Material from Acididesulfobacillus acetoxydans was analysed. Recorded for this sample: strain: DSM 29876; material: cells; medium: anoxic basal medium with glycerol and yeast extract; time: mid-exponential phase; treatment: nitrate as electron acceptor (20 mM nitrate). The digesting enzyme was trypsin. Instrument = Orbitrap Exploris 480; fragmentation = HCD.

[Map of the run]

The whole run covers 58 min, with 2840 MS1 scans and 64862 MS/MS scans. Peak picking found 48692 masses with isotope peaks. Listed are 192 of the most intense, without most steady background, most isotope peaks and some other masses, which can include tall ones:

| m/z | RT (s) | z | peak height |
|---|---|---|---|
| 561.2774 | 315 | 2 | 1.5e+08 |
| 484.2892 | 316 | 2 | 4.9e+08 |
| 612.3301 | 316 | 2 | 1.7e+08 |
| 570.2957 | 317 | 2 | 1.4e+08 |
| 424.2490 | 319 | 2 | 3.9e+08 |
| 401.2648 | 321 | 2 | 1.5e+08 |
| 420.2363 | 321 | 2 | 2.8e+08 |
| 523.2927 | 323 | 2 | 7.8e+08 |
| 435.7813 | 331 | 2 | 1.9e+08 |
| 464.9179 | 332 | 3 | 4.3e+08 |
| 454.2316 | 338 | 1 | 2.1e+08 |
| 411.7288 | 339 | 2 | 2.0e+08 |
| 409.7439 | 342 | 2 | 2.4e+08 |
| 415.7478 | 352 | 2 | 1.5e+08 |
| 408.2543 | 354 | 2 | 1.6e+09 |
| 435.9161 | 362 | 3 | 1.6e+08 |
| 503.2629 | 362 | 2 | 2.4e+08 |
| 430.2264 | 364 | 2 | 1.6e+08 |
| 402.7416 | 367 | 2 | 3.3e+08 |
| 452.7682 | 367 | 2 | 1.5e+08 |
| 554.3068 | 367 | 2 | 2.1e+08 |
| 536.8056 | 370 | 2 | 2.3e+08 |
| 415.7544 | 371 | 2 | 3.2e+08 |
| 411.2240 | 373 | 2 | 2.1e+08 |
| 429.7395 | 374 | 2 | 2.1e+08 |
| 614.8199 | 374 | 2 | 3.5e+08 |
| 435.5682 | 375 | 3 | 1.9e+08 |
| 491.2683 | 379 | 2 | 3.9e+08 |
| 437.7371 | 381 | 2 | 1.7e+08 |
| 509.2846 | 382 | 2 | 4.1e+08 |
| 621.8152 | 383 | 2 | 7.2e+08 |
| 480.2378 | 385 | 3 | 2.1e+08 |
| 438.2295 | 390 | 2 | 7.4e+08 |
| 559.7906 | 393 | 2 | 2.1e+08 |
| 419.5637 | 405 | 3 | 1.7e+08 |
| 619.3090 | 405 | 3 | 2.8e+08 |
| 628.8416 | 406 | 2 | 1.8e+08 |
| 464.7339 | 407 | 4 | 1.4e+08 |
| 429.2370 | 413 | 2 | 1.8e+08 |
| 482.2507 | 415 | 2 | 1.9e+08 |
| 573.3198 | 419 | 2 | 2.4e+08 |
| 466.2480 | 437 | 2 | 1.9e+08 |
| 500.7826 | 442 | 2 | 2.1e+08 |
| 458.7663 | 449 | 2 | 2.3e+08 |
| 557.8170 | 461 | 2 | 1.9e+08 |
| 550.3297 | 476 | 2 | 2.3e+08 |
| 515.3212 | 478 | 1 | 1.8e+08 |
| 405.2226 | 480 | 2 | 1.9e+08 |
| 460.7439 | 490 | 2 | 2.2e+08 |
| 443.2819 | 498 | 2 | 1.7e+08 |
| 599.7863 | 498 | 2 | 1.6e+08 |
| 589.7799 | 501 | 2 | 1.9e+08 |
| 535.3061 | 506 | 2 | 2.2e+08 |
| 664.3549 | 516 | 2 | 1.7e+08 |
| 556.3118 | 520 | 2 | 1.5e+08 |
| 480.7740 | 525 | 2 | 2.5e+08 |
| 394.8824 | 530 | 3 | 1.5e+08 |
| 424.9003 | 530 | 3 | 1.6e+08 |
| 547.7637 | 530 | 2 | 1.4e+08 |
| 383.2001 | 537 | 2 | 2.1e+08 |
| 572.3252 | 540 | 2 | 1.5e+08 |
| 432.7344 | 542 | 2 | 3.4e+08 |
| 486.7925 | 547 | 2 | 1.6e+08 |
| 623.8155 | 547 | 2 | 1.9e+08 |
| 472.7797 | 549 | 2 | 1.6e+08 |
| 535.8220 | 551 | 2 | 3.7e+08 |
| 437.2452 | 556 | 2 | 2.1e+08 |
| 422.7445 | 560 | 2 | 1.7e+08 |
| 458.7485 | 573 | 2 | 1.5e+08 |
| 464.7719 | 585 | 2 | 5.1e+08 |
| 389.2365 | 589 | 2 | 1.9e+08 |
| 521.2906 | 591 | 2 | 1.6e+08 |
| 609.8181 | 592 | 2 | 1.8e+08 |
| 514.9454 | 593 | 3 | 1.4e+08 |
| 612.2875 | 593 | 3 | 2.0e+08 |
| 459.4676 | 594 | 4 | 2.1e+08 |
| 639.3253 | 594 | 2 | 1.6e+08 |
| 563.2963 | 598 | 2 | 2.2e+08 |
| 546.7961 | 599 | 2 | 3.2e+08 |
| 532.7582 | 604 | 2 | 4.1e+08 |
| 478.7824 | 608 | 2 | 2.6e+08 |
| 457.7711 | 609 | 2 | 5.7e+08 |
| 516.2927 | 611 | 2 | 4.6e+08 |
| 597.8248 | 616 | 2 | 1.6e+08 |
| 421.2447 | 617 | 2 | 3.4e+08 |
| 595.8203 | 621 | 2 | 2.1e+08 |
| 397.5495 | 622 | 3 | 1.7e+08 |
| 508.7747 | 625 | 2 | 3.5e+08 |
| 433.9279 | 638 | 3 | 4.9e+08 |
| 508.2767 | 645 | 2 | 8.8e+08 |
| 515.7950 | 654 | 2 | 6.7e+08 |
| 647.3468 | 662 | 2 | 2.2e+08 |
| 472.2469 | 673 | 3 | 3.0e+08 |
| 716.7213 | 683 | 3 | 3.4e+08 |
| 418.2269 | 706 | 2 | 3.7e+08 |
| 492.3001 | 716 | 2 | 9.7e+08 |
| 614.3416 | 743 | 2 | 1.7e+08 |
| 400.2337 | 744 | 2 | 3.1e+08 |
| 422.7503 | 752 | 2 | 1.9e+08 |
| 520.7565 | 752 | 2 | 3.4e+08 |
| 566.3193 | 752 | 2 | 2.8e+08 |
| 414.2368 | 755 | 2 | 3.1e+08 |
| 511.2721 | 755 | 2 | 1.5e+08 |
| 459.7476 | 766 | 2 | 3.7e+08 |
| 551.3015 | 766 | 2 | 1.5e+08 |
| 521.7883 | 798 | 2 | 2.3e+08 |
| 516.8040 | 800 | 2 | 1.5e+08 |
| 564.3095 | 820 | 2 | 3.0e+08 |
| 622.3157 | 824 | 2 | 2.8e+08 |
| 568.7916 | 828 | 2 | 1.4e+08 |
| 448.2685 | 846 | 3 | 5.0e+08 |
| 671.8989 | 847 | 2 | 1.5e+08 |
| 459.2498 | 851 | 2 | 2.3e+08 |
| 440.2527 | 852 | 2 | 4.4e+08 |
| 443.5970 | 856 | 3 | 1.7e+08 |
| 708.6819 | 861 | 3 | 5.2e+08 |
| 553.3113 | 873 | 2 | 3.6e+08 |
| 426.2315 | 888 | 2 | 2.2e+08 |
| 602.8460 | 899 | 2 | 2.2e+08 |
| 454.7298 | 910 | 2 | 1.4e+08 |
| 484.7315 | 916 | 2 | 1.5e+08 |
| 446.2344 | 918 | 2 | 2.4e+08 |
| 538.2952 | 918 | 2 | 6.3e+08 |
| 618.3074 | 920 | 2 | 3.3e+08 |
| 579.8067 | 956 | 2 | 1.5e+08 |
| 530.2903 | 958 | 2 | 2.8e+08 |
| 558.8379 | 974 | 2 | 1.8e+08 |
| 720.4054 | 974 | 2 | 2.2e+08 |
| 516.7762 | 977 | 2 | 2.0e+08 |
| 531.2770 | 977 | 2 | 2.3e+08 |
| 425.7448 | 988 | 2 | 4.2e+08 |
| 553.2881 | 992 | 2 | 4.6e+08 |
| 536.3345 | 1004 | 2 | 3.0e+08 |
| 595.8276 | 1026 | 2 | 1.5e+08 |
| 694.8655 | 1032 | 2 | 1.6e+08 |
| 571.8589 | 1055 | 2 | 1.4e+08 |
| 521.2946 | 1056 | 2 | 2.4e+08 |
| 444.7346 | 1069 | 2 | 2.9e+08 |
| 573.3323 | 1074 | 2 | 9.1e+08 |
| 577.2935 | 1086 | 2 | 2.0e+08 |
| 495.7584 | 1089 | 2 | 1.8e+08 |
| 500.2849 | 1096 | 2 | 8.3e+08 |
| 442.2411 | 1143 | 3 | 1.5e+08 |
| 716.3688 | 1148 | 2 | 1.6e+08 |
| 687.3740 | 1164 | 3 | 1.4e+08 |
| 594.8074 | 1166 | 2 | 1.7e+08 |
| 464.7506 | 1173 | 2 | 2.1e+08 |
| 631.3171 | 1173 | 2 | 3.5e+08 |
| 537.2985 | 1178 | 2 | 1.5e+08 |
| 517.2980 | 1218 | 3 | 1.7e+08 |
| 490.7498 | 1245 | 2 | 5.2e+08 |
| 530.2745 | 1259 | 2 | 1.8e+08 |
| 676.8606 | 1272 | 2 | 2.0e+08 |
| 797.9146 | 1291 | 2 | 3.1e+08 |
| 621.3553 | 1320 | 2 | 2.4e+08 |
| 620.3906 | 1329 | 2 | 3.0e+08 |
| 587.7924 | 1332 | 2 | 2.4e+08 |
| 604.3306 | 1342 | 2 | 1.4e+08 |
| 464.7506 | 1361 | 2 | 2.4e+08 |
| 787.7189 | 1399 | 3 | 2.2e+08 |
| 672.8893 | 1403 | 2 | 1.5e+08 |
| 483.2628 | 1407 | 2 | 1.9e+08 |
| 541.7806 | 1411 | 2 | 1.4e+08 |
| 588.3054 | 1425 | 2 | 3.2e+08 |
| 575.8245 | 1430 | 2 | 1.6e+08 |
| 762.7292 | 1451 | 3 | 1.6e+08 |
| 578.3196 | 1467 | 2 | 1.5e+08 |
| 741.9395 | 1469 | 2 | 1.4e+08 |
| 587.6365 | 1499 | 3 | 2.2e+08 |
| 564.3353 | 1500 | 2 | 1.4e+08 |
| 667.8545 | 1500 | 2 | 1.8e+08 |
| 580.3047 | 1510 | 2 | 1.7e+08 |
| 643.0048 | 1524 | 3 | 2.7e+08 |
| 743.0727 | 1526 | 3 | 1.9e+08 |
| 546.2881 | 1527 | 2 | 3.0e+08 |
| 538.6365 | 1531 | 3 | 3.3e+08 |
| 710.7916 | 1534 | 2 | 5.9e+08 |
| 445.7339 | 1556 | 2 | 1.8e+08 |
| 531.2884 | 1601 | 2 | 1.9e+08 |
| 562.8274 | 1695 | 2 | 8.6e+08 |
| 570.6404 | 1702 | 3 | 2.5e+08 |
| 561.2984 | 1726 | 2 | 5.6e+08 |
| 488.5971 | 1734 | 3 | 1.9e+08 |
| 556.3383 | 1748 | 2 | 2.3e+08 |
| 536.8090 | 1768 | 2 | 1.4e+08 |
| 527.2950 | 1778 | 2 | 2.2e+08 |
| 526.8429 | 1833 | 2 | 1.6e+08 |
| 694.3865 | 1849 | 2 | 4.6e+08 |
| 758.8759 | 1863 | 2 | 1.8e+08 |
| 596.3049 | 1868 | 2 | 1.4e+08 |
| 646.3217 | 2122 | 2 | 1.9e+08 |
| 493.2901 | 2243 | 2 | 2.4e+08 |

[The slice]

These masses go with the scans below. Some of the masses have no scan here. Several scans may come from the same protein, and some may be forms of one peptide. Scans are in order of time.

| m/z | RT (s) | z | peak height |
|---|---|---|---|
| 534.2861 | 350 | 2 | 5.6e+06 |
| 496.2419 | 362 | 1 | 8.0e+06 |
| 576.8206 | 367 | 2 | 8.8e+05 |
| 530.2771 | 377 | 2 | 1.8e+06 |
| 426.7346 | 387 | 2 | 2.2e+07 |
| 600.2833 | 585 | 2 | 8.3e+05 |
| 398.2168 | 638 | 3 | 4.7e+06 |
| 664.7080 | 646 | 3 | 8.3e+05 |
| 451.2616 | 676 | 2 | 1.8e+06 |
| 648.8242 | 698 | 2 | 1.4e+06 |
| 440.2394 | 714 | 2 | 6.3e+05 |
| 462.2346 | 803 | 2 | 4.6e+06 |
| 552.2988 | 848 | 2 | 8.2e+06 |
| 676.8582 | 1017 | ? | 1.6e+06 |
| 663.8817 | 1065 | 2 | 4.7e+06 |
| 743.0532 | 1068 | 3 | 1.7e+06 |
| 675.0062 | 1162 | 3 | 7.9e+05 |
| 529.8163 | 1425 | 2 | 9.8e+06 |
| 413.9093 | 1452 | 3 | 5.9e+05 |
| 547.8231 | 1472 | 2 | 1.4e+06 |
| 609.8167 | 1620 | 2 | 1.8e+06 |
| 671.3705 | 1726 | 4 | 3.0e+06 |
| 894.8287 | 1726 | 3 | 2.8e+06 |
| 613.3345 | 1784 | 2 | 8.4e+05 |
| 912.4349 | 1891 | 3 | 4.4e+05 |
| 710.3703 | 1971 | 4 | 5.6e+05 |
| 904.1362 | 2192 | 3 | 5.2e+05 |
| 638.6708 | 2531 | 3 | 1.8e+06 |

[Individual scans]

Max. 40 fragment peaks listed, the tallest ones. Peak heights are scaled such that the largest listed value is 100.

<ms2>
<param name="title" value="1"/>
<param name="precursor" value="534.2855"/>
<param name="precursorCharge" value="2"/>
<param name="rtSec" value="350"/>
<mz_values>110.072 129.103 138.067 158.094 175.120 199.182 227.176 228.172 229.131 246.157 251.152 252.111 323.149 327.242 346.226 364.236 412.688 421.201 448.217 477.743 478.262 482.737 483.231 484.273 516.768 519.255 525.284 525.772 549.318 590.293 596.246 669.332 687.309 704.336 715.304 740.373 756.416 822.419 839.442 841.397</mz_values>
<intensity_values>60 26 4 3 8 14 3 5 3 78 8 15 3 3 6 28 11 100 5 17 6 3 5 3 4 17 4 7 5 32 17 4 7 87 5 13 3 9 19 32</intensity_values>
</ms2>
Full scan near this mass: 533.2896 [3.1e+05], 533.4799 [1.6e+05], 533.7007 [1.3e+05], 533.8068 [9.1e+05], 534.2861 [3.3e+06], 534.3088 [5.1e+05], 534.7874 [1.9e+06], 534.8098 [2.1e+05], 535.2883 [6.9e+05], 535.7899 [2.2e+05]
Possible sequences:
  LLHNAASDAR (0.99)
Protein: aminodeoxychorismate synthase (DEACI_1827, A0A8S0WNA5)
Annotated peaks: 175.12: y(1), 246.16: y(2), 448.22: y(4), 519.26: y(5), 590.29: y(6), 704.34: y(7), 841.40: y(8), 421.20: y(8)^2, 477.74: y(9)^2, 227.18: b(2), 364.24: b(3), 549.32: b(5), 822.42: b(8), 158.09: y(1)-17, 229.13: y(2)-17, 687.31: y(7)-17, 412.69: y(8)-17^2, 346.23: b(3)-18, 199.18: a(2), 525.28: precursor-18^2, 525.77: precursor-17^2, 251.15: internal LH, 252.11: internal HN, 323.15: internal HNA, 110.07: immonium H
Probably co-isolated: VKVAVEEHR [z=2] - 228.17: b(2), 327.24: b(3), 669.33: y(5), 740.37: y(6), 839.44: y(7)

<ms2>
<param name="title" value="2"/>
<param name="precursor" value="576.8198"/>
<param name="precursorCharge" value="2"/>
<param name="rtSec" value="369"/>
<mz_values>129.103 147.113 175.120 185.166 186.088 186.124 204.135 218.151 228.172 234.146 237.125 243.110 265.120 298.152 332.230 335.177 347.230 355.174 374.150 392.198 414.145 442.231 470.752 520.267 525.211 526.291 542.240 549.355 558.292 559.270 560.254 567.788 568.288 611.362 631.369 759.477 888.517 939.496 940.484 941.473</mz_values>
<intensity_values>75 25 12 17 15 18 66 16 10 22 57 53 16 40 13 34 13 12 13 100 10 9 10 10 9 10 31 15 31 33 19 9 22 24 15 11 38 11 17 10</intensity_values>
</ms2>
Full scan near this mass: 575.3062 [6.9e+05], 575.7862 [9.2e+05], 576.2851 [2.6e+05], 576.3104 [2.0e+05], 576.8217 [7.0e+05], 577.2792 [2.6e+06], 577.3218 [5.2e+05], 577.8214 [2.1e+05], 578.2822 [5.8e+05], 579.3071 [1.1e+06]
Possible sequences:
  TYEKQGVISK (0.99)
Protein: Periplasmic binding protein domain (DEACI_3315, A0A8S0XCM3)
Annotated peaks: 147.11: y(1), 234.15: y(2), 347.23: y(3), 759.48: y(7), 888.52: y(8), 526.29: y(9)^2, 265.12: b(2), 129.10: y(1)-18, 237.13: a(2)

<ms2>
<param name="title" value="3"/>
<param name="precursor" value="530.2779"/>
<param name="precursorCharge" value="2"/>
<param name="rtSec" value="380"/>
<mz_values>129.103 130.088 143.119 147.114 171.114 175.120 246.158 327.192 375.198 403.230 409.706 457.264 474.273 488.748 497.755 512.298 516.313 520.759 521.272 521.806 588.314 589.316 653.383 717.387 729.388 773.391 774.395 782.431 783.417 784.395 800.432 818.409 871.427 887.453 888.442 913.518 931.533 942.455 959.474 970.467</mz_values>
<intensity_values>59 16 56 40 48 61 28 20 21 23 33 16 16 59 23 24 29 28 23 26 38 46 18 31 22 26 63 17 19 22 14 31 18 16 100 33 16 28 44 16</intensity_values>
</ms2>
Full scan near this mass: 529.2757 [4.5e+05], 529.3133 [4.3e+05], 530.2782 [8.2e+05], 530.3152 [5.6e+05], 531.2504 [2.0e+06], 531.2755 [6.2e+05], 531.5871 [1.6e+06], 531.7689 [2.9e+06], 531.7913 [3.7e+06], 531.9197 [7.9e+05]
Possible sequences: no confident match

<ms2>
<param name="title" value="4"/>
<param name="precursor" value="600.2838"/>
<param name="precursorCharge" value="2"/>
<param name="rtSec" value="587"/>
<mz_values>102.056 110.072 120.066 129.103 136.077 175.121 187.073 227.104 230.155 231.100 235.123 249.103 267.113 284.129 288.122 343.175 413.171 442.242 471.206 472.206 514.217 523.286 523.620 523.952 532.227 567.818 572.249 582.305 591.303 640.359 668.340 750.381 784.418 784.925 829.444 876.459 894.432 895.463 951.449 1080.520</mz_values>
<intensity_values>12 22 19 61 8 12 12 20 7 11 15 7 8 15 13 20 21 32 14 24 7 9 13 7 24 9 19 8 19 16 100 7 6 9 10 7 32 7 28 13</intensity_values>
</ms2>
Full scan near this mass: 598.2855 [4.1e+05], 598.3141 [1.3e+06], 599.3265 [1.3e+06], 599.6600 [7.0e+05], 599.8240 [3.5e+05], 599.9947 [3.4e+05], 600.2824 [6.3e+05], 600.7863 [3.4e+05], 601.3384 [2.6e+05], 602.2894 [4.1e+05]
Possible sequences:
  RADVPEPEGET (0.99)
Protein: DUF951 domain-containing protein (DEACI_0420, A0A8S0WE27)
Annotated peaks: 120.07: y(1), 532.23: y(5), 343.18: b(3), 442.24: b(4), 668.34: b(6), 894.43: b(8), 951.45: b(9), 102.06: y(1)-18, 231.10: y(2)-18, 288.12: y(3)-18, 514.22: y(5)-18, 187.07: internal AD, 227.10: internal PE, 413.17: internal EPEG

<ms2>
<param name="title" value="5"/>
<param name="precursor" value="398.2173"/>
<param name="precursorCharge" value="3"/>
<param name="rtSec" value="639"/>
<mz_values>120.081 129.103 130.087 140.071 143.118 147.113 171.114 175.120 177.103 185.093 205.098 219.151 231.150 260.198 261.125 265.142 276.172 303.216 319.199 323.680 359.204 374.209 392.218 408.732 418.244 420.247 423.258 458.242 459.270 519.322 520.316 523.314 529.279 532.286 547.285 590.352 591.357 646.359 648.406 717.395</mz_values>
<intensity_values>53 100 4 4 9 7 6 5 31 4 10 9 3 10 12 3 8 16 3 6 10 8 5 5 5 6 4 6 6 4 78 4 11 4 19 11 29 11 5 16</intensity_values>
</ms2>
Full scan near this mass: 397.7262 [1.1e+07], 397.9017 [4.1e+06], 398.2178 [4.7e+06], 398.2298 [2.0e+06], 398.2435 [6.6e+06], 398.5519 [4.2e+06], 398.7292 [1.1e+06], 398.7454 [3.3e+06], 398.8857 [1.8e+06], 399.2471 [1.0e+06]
Possible sequences:
  QTFVAVEDKR (0.99)
Protein: Penicillin-binding protein 1A (DEACI_2858, A0A8S0Y3L3)
Annotated peaks: 175.12: y(1), 303.22: y(2), 418.24: y(3), 323.68: y(5)^2, 717.40: y(6), 359.20: y(6)^2, 408.73: y(7)^2, 547.29: b(5), 646.36: b(6), 265.14: y(4)-18^2, 458.24: b(4)-18, 529.28: b(5)-18, 392.22: precursor-18^3, 120.08: immonium F

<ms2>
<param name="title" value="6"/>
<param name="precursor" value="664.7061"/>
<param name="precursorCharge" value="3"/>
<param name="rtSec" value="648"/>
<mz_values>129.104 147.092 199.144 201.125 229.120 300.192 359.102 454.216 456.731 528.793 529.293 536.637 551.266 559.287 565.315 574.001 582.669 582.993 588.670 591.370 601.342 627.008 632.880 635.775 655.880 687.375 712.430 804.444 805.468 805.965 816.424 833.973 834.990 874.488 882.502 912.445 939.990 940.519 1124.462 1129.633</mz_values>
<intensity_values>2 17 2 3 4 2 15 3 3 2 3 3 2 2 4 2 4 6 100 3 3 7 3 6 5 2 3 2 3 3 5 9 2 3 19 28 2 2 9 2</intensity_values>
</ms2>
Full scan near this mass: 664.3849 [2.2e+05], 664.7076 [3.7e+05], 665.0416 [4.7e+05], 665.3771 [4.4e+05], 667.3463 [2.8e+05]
Possible sequences:
  IDPGGEIETRPIKGTRPR (0.90)
Protein: aminodeoxychorismate synthase (DEACI_1827, A0A8S0WNA5)
Annotated peaks: 591.37: y(10)^2, 655.88: y(11)^2, 712.43: y(12)^2, 805.47: y(14)^2, 833.97: y(15)^2, 882.50: y(16)^2, 588.67: y(16)^3, 229.12: b(2), 912.45: b(9), 201.13: a(2), 805.97: y(14)^2 iso1

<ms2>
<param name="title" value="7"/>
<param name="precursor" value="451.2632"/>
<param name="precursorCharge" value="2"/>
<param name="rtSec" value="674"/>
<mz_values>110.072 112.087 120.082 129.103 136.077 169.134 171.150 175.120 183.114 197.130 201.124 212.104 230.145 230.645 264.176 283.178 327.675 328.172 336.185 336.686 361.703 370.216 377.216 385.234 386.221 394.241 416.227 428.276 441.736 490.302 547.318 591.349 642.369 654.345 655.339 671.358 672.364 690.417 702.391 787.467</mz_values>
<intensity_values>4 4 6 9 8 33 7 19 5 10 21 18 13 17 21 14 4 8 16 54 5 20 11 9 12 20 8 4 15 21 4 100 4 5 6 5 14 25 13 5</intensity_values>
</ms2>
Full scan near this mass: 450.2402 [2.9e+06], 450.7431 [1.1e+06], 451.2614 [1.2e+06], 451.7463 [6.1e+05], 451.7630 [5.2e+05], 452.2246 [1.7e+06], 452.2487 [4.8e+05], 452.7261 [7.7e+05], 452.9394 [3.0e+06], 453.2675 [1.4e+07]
Possible sequences:
  GGPVTLTTR (0.99)
Protein: Polysaccharide biosynthesis protein (DEACI_0991, A0A8S0W239)
Annotated peaks: 175.12: y(1), 377.22: y(3), 490.30: y(4), 591.35: y(5), 690.42: y(6), 787.47: y(7), 394.24: y(7)^2, 212.10: b(3), 385.23: y(7)-18^2, 112.09: immonium R-17

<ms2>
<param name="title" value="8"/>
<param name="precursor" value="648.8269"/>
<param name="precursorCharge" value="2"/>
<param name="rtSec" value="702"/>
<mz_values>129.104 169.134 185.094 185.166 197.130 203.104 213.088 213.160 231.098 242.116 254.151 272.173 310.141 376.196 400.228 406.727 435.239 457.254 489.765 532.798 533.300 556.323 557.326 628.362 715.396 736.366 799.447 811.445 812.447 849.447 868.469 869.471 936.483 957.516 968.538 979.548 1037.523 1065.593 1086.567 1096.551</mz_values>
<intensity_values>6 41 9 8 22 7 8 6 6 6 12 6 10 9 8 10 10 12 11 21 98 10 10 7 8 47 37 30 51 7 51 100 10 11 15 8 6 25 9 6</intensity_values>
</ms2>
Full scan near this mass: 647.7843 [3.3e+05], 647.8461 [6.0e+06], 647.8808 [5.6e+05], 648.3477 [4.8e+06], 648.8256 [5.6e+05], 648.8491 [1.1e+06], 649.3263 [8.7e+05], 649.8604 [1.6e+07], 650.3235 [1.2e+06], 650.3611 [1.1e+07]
Possible sequences:
  TGTTSLPASYGNK (0.90)
Protein: Penicillin-binding protein 1A (DEACI_2858, A0A8S0Y3L3)
Annotated peaks: 736.37: y(7), 849.45: y(8), 936.48: y(9), 1037.52: y(10), 129.10: y(1)-18, 242.12: b(3)-18
Probably co-isolated: ETPVGPSAVANPR [z=2] - 231.10: b(2), 272.17: y(2), 457.25: y(4), 556.32: y(5), 811.45: y(8), 868.47: y(9)

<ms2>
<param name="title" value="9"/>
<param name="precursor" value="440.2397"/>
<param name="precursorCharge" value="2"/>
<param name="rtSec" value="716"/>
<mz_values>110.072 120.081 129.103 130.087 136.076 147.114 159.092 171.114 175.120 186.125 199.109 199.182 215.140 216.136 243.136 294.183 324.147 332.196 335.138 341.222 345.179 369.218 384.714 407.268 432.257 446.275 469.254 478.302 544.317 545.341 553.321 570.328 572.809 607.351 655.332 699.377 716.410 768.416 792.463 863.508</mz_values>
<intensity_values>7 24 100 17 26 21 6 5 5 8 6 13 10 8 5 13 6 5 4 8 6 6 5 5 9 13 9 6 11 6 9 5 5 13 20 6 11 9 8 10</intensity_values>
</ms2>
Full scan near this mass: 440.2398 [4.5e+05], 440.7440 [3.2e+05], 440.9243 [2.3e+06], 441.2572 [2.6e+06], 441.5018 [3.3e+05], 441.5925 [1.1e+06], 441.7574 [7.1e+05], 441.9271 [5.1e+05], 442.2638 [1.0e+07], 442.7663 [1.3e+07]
Possible sequences:
  YGNVLASR (0.99)
Protein: Polysaccharide biosynthesis protein (DEACI_0991, A0A8S0W239)
Annotated peaks: 175.12: y(1), 446.28: y(4), 545.34: y(5), 716.41: y(7), 335.14: b(3), 699.38: y(7)-17, 136.08: immonium Y
Probably co-isolated: SKELAGKEALFK [z=3] - 147.11: y(1), 216.14: b(2), 294.18: y(2), 345.18: b(3), 407.27: y(3), 478.30: y(4), 607.35: y(5), 792.46: y(7), 863.51: y(8)

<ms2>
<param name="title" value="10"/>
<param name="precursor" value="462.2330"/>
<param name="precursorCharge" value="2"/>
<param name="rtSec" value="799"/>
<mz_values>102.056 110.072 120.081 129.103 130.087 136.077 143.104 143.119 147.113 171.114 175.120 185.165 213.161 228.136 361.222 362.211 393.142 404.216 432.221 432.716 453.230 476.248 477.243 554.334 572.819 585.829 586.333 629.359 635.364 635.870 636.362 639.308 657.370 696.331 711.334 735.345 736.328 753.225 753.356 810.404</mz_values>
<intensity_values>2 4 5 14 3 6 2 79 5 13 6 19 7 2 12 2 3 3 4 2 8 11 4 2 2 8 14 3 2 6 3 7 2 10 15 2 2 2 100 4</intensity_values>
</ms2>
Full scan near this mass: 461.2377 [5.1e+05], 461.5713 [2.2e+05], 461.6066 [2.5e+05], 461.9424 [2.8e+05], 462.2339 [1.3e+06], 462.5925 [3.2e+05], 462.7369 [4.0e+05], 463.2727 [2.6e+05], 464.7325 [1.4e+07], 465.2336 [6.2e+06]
Possible sequences:
  GIGGYDVSR (0.99)
Protein: DNA binding domain, excisionase (DEACI_0085, A0A8S0VVH0)
Annotated peaks: 175.12: y(1), 361.22: y(3), 476.25: y(4), 639.31: y(5), 696.33: y(6), 753.36: y(7), 171.11: b(2), 228.14: b(3), 735.35: y(7)-18, 736.33: y(7)-17, 143.12: a(2), 453.23: precursor-18^2, 393.14: internal GGYD, 136.08: immonium Y

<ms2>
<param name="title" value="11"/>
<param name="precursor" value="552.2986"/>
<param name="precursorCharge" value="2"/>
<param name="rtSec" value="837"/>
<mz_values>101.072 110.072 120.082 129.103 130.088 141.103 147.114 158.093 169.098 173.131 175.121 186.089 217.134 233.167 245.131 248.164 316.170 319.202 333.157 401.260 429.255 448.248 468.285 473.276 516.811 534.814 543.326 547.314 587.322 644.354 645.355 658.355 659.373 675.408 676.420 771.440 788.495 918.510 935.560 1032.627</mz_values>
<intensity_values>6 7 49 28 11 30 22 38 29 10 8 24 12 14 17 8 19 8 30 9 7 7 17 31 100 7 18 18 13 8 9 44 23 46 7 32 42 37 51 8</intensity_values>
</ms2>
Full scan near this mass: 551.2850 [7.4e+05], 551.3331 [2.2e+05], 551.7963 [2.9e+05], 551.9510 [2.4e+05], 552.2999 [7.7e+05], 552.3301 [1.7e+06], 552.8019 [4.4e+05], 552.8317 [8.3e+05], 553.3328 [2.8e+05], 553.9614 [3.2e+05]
Possible sequences:
  NAFIANPTQK (0.99)
Protein: Penicillin-binding protein 1A (DEACI_2858, A0A8S0Y3L3)
Annotated peaks: 147.11: y(1), 473.28: y(4), 587.32: y(5), 658.36: y(6), 771.44: y(7), 918.51: y(8), 186.09: b(2), 333.16: b(3), 129.10: y(1)-18, 130.09: y(1)-17, 158.09: a(2), 101.07: immonium Q, 120.08: immonium F
Probably co-isolated: APFIKVEATK [z=2] - 169.10: b(2), 248.16: y(2), 316.17: b(3), 319.20: y(3), 429.26: b(4), 547.31: y(5), 675.41: y(6), 788.50: y(7), 935.56: y(8)

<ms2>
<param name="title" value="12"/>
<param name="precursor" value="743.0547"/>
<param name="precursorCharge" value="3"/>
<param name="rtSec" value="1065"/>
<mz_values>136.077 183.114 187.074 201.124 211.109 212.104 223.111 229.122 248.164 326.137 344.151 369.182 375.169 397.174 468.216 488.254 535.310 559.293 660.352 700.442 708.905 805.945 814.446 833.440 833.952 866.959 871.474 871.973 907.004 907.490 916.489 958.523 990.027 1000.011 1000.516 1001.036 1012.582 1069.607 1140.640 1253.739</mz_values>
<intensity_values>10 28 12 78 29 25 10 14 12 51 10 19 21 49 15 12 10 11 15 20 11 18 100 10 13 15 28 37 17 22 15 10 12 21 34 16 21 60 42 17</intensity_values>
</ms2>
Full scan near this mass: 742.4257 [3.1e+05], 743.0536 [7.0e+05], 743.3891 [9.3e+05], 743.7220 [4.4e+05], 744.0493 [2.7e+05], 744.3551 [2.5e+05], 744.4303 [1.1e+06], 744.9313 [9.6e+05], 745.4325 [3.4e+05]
Possible sequences:
  EVDAANPNYLAGPNTPNKITK (0.99)
Protein: Penicillin-binding protein 1A (DEACI_2858, A0A8S0Y3L3)
Annotated peaks: 248.16: y(2), 700.44: y(6), 1012.58: y(9), 1069.61: y(10), 535.31: y(10)^2, 1140.64: y(11), 1253.74: y(12), 708.91: y(13)^2, 814.45: y(15)^2, 871.47: y(16)^2, 907.00: y(17)^2, 1000.01: y(19)^2, 229.12: b(2), 344.15: b(3), 805.95: y(15)-17^2, 211.11: b(2)-18, 326.14: b(3)-18, 397.17: b(4)-18, 468.22: b(5)-18, 201.12: a(2), 187.07: internal DA, 212.10: internal NP, 375.17: internal PNY, 488.25: internal PNYL, 559.29: internal PNYLA, 136.08: immonium Y, 871.97: y(16)^2 iso1, 1000.52: y(19)^2 iso1

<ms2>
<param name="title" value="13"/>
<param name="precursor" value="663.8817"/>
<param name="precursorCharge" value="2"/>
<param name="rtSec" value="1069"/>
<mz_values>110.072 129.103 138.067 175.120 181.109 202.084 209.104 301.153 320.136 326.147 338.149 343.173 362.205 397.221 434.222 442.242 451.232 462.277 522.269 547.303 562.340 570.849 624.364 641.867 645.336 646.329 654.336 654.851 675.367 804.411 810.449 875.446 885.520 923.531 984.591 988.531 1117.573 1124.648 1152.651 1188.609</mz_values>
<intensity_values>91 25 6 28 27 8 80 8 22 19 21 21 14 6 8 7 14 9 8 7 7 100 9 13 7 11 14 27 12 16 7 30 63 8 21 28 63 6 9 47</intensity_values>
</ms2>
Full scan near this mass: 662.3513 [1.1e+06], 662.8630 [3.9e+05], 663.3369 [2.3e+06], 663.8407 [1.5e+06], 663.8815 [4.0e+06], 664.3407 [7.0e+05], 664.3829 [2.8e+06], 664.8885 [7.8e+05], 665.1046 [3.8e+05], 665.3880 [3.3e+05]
Possible sequences:
  ADRVPSLALGTAR (0.99)
Protein: Penicillin-binding protein 1A (DEACI_2858, A0A8S0Y3L3)
Annotated peaks: 175.12: y(1), 885.52: y(9), 984.59: y(10), 570.85: y(11)^2, 343.17: b(3), 442.24: b(4), 810.45: b(8), 923.53: b(9), 462.28: b(9)^2, 1152.65: b(12), 562.34: y(11)-17^2, 326.15: b(3)-17, 522.27: b(5)-17, 397.22: b(8)-17^2, 1124.65: a(12)
Probably co-isolated: HAELAEQLGMAR [z=2] - 209.10: b(2), 338.15: b(3), 434.22: y(4), 451.23: b(4), 547.30: y(5), 675.37: y(6), 804.41: y(7), 875.45: y(8), 988.53: y(9), 1117.57: y(10), 1188.61: y(11)

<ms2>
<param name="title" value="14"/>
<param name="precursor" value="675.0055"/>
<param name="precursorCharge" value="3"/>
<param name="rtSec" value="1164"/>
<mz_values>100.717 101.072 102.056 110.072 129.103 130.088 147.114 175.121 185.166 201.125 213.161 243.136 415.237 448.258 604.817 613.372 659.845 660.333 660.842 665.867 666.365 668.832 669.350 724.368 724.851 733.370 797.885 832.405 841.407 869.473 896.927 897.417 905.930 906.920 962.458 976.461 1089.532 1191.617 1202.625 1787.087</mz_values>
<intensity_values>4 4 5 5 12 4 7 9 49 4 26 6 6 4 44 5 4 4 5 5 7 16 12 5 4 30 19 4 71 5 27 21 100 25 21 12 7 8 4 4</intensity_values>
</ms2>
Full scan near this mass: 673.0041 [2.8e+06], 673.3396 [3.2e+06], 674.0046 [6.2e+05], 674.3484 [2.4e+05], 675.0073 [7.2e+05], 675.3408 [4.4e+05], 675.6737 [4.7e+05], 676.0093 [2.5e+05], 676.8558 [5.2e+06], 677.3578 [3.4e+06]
Possible sequences:
  VLESEEQPAYTGMIGSRR (0.90)
Protein: Pre-ATP-grasp domain protein (DEACI_0285, A0A8S0VYG1)
Annotated peaks: 175.12: y(1), 604.82: y(11)^2, 733.37: y(13)^2, 797.89: y(14)^2, 841.41: y(15)^2, 905.93: y(16)^2, 962.46: y(17)^2, 213.16: b(2), 1191.62: y(11)-17, 659.85: y(12)-18^2, 660.33: y(12)-17^2, 724.37: y(13)-18^2, 724.85: y(13)-17^2, 832.41: y(15)-18^2, 896.93: y(16)-18^2, 897.42: y(16)-17^2, 185.17: a(2), 243.14: internal LE, 101.07: immonium Q, 102.06: immonium E

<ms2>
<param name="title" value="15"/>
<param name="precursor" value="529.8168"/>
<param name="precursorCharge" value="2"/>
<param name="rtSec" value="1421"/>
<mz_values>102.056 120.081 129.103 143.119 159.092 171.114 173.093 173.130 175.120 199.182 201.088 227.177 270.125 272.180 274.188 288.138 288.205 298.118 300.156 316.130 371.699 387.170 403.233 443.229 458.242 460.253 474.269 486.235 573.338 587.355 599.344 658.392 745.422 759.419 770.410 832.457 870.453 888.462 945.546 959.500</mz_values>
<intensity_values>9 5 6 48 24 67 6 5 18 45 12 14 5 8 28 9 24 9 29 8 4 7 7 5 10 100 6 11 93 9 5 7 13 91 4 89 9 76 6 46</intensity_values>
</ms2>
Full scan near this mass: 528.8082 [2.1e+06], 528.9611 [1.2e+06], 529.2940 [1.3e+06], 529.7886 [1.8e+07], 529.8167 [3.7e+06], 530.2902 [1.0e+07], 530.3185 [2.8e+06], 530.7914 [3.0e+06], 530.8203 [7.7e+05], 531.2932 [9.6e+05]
Possible sequences:
  IISSAIADLR (0.99)
Protein: Penicillin-binding protein 1A (DEACI_2858, A0A8S0Y3L3)
Annotated peaks: 175.12: y(1), 288.21: y(2), 403.23: y(3), 474.27: y(4), 587.36: y(5), 658.39: y(6), 745.42: y(7), 832.46: y(8), 945.55: y(9), 227.18: b(2), 199.18: a(2)
Probably co-isolated: VAEWIGEVR [z=2] - 171.11: b(2), 274.19: y(2), 300.16: b(3), 460.25: y(4), 486.24: b(4), 573.34: y(5), 759.42: y(6), 888.46: y(7), 959.50: y(8)

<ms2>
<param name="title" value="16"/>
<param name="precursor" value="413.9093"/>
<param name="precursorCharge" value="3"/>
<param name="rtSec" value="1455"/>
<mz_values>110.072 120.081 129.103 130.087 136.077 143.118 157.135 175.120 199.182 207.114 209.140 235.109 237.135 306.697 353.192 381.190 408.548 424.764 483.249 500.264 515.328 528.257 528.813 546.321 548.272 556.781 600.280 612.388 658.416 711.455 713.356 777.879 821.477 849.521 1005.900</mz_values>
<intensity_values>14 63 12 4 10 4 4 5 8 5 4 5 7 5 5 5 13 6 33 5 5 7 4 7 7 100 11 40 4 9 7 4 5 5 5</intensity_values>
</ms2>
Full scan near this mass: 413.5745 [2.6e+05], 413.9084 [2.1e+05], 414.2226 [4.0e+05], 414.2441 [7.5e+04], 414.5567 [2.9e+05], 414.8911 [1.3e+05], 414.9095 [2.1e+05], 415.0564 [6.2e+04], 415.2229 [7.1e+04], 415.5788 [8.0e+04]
Possible sequences:
  FGSVHVPNLIR via the M+1 peak (0.99)
Protein: aminodeoxychorismate synthase (DEACI_1827, A0A8S0WNA5)
Annotated peaks: 175.12: y(1), 515.33: y(4), 612.39: y(5), 306.70: y(5)^2, 711.46: y(6), 424.76: y(7)^2, 546.32: y(10)^2, 528.26: b(5), 500.26: a(5), 381.19: internal GSVH, 110.07: immonium H, 120.08: immonium F

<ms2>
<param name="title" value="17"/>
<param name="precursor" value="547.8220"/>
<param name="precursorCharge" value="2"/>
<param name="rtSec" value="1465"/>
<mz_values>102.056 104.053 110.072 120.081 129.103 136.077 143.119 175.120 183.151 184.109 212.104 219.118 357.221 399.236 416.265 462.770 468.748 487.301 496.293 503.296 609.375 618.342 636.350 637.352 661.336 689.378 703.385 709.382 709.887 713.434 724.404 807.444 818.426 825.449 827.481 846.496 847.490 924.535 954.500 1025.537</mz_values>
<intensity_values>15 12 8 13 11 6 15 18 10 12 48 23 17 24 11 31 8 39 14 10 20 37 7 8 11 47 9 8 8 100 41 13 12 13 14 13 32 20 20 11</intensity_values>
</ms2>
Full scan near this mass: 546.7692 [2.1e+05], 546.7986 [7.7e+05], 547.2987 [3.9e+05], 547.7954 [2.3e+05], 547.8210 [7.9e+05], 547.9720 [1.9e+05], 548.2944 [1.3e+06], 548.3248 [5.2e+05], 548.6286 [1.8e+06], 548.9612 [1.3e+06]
Possible sequences:
  GLPNPLQVTR (0.99)
Protein: aminodeoxychorismate synthase (DEACI_1827, A0A8S0WNA5)
Annotated peaks: 175.12: y(1), 503.30: y(4), 713.43: y(6), 357.22: y(6)^2, 827.48: y(7), 924.54: y(8), 462.77: y(8)^2, 703.39: b(7)-17, 143.12: a(2)
Probably co-isolated: RIEPLDTEAMAQIR [z=3] - 399.24: b(3), 416.27: y(3), 487.30: y(4), 496.29: b(4), 609.38: b(5), 618.34: y(5), 689.38: y(6), 724.40: b(6), 818.43: y(7), 825.45: b(7), 954.50: b(8), 1025.54: b(9)

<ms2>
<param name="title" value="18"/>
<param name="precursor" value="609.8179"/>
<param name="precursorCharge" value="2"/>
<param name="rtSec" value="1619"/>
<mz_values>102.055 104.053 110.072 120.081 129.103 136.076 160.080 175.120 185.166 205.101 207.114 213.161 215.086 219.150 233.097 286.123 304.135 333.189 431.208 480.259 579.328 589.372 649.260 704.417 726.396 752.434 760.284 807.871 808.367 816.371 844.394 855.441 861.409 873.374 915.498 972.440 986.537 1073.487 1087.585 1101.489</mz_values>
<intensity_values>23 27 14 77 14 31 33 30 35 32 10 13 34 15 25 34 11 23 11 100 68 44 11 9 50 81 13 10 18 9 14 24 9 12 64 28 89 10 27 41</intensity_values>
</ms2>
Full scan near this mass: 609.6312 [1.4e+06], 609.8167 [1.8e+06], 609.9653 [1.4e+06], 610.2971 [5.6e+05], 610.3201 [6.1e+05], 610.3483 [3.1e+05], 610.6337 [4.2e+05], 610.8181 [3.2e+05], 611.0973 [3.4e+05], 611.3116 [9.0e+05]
Possible sequences:
  MTAYYSTLLR (0.99)
Protein: Pre-ATP-grasp domain protein (DEACI_0285, A0A8S0VYG1)
Annotated peaks: 175.12: y(1), 589.37: y(5), 752.43: y(6), 915.50: y(7), 986.54: y(8), 1087.59: y(9), 233.10: b(2), 304.14: b(3), 215.09: b(2)-18, 286.12: b(3)-18, 205.10: a(2), 104.05: immonium M, 136.08: immonium Y

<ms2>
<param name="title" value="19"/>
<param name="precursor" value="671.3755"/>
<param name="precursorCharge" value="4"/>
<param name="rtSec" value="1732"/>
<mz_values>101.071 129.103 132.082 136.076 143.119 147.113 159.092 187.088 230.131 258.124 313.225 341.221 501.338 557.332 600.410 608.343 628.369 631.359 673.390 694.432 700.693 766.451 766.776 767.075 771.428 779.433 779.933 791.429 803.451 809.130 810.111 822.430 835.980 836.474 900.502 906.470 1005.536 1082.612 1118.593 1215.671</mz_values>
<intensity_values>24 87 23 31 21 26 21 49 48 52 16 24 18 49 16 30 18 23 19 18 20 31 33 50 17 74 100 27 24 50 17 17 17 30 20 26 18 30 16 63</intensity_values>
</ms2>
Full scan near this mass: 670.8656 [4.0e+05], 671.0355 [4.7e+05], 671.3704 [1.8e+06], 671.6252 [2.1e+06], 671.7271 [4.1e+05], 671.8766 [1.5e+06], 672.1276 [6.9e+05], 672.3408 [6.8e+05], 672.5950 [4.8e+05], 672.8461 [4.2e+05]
Possible sequences:
  AWQTLRQPGSTIKPLVDYAPALEK (0.90)
Protein: Penicillin-binding protein 1A (DEACI_2858, A0A8S0Y3L3)
Annotated peaks: 147.11: y(1), 557.33: y(5), 628.37: y(6), 791.43: y(7), 906.47: y(8), 1005.54: y(9), 1118.59: y(10), 1215.67: y(11), 608.34: y(11)^2, 779.43: y(14)^2, 809.13: y(22)^3, 258.12: b(2), 631.36: b(17)^3, 129.10: y(1)-18, 230.13: a(2), 101.07: immonium Q, 136.08: immonium Y, 159.09: immonium W, 779.93: y(14)^2 iso1

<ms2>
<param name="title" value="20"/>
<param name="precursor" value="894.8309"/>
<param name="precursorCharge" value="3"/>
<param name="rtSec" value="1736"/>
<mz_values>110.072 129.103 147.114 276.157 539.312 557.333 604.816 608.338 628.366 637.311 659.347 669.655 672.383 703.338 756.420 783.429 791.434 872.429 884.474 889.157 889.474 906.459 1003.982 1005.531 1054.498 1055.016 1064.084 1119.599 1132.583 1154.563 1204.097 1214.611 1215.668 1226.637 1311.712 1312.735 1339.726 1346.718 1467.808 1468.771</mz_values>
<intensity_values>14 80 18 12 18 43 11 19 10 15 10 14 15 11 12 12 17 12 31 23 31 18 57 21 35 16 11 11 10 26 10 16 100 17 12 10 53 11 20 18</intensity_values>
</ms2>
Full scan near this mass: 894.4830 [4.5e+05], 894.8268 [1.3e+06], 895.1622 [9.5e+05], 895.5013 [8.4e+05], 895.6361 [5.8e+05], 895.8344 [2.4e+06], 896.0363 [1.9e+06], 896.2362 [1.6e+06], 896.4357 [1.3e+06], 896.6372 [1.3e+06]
Same neutral mass as scan 19, at another charge and at about the same time. Recurring here: scan 19's y(1), y(5), y(6), y(7), y(8), y(9), y(11) and y(11)^2.
Possible sequences:
  AWQTLRQPGSTIKPLVDYAPALEK (0.99)
Protein: Penicillin-binding protein 1A (DEACI_2858, A0A8S0Y3L3)
Annotated peaks: 147.11: y(1), 276.16: y(2), 557.33: y(5), 628.37: y(6), 791.43: y(7), 906.46: y(8), 1005.53: y(9), 1215.67: y(11), 608.34: y(11)^2, 672.38: y(12)^2, 756.42: b(6), 884.47: b(7), 1226.64: b(11), 1339.73: b(12), 1467.81: b(13), 129.10: y(1)-18, 604.82: b(11)-18^2, 889.16: precursor-17^3, 659.35: internal PLVDYA

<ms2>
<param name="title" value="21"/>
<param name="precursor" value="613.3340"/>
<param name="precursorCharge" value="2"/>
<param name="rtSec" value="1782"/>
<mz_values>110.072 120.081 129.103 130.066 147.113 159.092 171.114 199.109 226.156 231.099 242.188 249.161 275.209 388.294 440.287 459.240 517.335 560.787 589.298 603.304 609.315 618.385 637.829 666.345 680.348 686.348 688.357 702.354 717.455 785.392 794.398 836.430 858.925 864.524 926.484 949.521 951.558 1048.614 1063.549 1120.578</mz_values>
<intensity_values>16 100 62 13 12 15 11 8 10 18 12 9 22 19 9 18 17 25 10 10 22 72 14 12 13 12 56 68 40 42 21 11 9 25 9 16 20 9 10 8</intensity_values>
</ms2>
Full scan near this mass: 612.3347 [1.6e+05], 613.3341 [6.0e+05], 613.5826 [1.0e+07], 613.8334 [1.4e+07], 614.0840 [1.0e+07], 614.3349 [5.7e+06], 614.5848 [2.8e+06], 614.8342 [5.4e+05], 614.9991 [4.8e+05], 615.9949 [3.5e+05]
Possible sequences:
  IYLGESAFGIR (0.60)
Protein: Penicillin-binding protein 1A (DEACI_2858, A0A8S0Y3L3), if the peptide is right
Annotated peaks: 836.43: y(8), 949.52: y(9), 249.16: a(2), 120.08: immonium F
Probably co-isolated: TPKLDELEHGPWPSFVTEIKK [z=4] - 147.11: y(1), 199.11: b(2), 275.21: y(2), 388.29: y(3), 440.29: b(4), 517.34: y(4), 618.39: y(5), 717.46: y(6), 864.52: y(7), 926.48: b(8), 1063.55: b(9)

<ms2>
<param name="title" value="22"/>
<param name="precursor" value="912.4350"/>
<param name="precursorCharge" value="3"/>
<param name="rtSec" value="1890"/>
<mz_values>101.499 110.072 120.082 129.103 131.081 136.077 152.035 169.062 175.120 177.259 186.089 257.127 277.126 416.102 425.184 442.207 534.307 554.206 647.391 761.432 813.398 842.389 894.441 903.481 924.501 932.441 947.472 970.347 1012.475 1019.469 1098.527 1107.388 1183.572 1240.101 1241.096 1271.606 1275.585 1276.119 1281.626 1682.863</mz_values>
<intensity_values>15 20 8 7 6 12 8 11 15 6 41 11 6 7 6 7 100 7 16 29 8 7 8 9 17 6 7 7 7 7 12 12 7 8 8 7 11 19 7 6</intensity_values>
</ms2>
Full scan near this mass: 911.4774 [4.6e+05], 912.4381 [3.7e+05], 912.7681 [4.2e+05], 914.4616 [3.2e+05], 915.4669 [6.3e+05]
Possible sequences:
  GQANAVTAHLWDSDTDEYNIPYVR (0.90)
Protein: DNA binding domain, excisionase (DEACI_0085, A0A8S0VVH0)
Annotated peaks: 175.12: y(1), 534.31: y(4), 647.39: y(5), 761.43: y(6), 924.50: y(7), 186.09: b(2), 257.13: b(3), 442.21: b(5), 169.06: b(2)-17, 425.18: b(5)-17, 110.07: immonium H, 136.08: immonium Y

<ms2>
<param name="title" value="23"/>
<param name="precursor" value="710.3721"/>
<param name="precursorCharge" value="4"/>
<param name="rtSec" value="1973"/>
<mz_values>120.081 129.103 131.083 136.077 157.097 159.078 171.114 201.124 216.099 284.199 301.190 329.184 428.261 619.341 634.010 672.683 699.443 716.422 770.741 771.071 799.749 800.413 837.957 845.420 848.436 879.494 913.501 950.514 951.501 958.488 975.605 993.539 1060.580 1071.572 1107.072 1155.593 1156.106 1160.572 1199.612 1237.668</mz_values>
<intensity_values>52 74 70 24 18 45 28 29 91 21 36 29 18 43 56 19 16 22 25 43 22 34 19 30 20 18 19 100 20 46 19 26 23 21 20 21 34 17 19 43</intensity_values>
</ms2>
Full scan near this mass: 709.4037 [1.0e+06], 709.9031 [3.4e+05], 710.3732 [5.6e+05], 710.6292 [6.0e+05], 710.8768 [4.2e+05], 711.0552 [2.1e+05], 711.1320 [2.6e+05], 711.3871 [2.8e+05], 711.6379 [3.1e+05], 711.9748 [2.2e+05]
Possible sequences:
  SAGLISPAEYAKDLNAPFNYVDQVKK (0.90)
Protein: Penicillin-binding protein 1A (DEACI_2858, A0A8S0Y3L3)
Annotated peaks: 716.42: y(6), 879.49: y(7), 993.54: y(8), 1237.67: y(10), 619.34: y(10)^2, 1071.57: y(18)^2, 1107.07: y(19)^2, 1155.59: y(20)^2, 770.74: y(20)^3, 799.75: y(21)^3, 159.08: b(2), 216.10: b(3), 329.18: b(4), 129.10: y(1)-18, 1160.57: b(22)-17^2, 131.08: a(2), 301.19: a(4), 171.11: internal GL, 201.12: internal IS, 284.20: internal GLI, 120.08: immonium F, 136.08: immonium Y, 771.07: y(20)^3 iso1

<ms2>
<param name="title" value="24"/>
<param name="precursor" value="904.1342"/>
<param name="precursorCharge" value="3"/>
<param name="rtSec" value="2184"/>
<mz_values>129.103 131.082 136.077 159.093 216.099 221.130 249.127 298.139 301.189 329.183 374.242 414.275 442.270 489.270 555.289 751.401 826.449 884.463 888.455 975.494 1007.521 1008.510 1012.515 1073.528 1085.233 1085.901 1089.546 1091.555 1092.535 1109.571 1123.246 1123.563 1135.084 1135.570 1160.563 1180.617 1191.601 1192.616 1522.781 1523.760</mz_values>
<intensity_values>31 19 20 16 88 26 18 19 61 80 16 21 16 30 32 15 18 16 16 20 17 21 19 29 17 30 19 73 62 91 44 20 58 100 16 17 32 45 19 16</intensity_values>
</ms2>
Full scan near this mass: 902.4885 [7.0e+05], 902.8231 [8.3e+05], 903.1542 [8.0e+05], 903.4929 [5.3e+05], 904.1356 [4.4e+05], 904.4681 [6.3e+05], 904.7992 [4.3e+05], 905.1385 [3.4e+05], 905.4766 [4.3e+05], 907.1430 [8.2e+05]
Relative to scan 23, the neutral mass is about 128.08 Da lighter. The peaks in common include scan 23's b(3) and b(4). Moved by the same mass, divided by the ion's charge: scan 23's y(7) to 751.40 (y(6) here), y(10) to 1109.57 (y(9) here), y(10)^2 to 555.29 (y(9)^2 here), y(18)^2 to 1007.52 (y(17)^2 here), y(20)^2 to 1091.56 (y(19)^2 here).
Possible sequences:
  SAGLISPAEYAKDLNAPFNYVDQVK (0.90)
Protein: Penicillin-binding protein 1A (DEACI_2858, A0A8S0Y3L3)
Annotated peaks: 374.24: y(3), 489.27: y(4), 751.40: y(6), 1012.52: y(8), 1109.57: y(9), 555.29: y(9)^2, 1180.62: y(10), 1522.78: y(13), 1007.52: y(17)^2, 1091.56: y(19)^2, 1135.08: y(20)^2, 1191.60: y(21)^2, 216.10: b(3), 329.18: b(4), 442.27: b(5), 826.45: b(9), 129.10: y(1)-18, 1092.54: y(9)-17, 1160.56: b(22)-17^2, 131.08: a(2), 301.19: a(4), 414.28: a(5), 298.14: internal PAE, 136.08: immonium Y

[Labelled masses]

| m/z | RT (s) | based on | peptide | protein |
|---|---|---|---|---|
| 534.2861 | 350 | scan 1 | LLHNAASDAR | aminodeoxychorismate synthase (A0A8S0WNA5) |
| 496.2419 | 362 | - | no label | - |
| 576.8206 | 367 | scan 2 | TYEKQGVISK | Periplasmic binding protein domain (A0A8S0XCM3) |
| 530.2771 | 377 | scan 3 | no label | - |
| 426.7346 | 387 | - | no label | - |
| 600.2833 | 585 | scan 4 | RADVPEPEGET | DUF951 domain-containing protein (A0A8S0WE27) |
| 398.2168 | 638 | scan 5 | QTFVAVEDKR | Penicillin-binding protein 1A (A0A8S0Y3L3) |
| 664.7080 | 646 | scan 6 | IDPGGEIETRPIKGTRPR | aminodeoxychorismate synthase (A0A8S0WNA5) |
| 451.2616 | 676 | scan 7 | GGPVTLTTR | Polysaccharide biosynthesis protein (A0A8S0W239) |
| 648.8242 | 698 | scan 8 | TGTTSLPASYGNK | Penicillin-binding protein 1A (A0A8S0Y3L3) |
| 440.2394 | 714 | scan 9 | YGNVLASR | Polysaccharide biosynthesis protein (A0A8S0W239) |
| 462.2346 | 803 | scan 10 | GIGGYDVSR | DNA binding domain, excisionase (A0A8S0VVH0) |
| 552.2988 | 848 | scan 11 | NAFIANPTQK | Penicillin-binding protein 1A (A0A8S0Y3L3) |
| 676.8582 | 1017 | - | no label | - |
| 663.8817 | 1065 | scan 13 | ADRVPSLALGTAR | Penicillin-binding protein 1A (A0A8S0Y3L3) |
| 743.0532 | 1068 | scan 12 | EVDAANPNYLAGPNTPNKITK | Penicillin-binding protein 1A (A0A8S0Y3L3) |
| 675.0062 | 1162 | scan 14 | VLESEEQPAYTGMIGSRR | Pre-ATP-grasp domain protein (A0A8S0VYG1) |
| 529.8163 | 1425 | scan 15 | IISSAIADLR | Penicillin-binding protein 1A (A0A8S0Y3L3) |
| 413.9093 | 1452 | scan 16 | FGSVHVPNLIR via the M+1 peak | aminodeoxychorismate synthase (A0A8S0WNA5) |
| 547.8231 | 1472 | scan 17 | GLPNPLQVTR | aminodeoxychorismate synthase (A0A8S0WNA5) |
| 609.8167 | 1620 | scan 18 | MTAYYSTLLR | Pre-ATP-grasp domain protein (A0A8S0VYG1) |
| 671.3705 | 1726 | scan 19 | AWQTLRQPGSTIKPLVDYAPALEK | Penicillin-binding protein 1A (A0A8S0Y3L3) |
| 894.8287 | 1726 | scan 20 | AWQTLRQPGSTIKPLVDYAPALEK | Penicillin-binding protein 1A (A0A8S0Y3L3) |
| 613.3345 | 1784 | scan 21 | IYLGESAFGIR (uncertain) | Penicillin-binding protein 1A (A0A8S0Y3L3), if the peptide is right |
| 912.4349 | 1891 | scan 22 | GQANAVTAHLWDSDTDEYNIPYVR | DNA binding domain, excisionase (A0A8S0VVH0) |
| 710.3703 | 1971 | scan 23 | SAGLISPAEYAKDLNAPFNYVDQVKK | Penicillin-binding protein 1A (A0A8S0Y3L3) |
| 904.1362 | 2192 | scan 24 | SAGLISPAEYAKDLNAPFNYVDQVK | Penicillin-binding protein 1A (A0A8S0Y3L3) |
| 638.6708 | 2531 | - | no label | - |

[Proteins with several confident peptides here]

- Scans 1, 6, 16 and 17: 4 peptides of aminodeoxychorismate synthase (DEACI_1827, A0A8S0WNA5). These scans cover residues 117-126, 180-189, 486-503 and 544-554 of its 687 residues.
- Scans 5, 8, 11, 12, 13, 15, 19, 20, 23 and 24: 9 peptides of Penicillin-binding protein 1A (DEACI_2858, A0A8S0Y3L3). These scans cover residues 95-104, 116-125, 143-152, 248-273, 381-404, 485-497, 579-591 and 704-724 of its 887 residues. Scan 21 may belong here too.
- Scans 7 and 9: 2 peptides of Polysaccharide biosynthesis protein (DEACI_0991, A0A8S0W239). These scans cover residues 224-231 and 245-253 of its 398 residues.
- Scans 10 and 22: 2 peptides of DNA binding domain, excisionase (DEACI_0085, A0A8S0VVH0). These scans cover residues 126-149 and 299-307 of its 315 residues.
- Scans 14 and 18: 2 peptides of Pre-ATP-grasp domain protein (DEACI_0285, A0A8S0VYG1). These scans cover residues 1-10 and 176-193 of its 262 residues.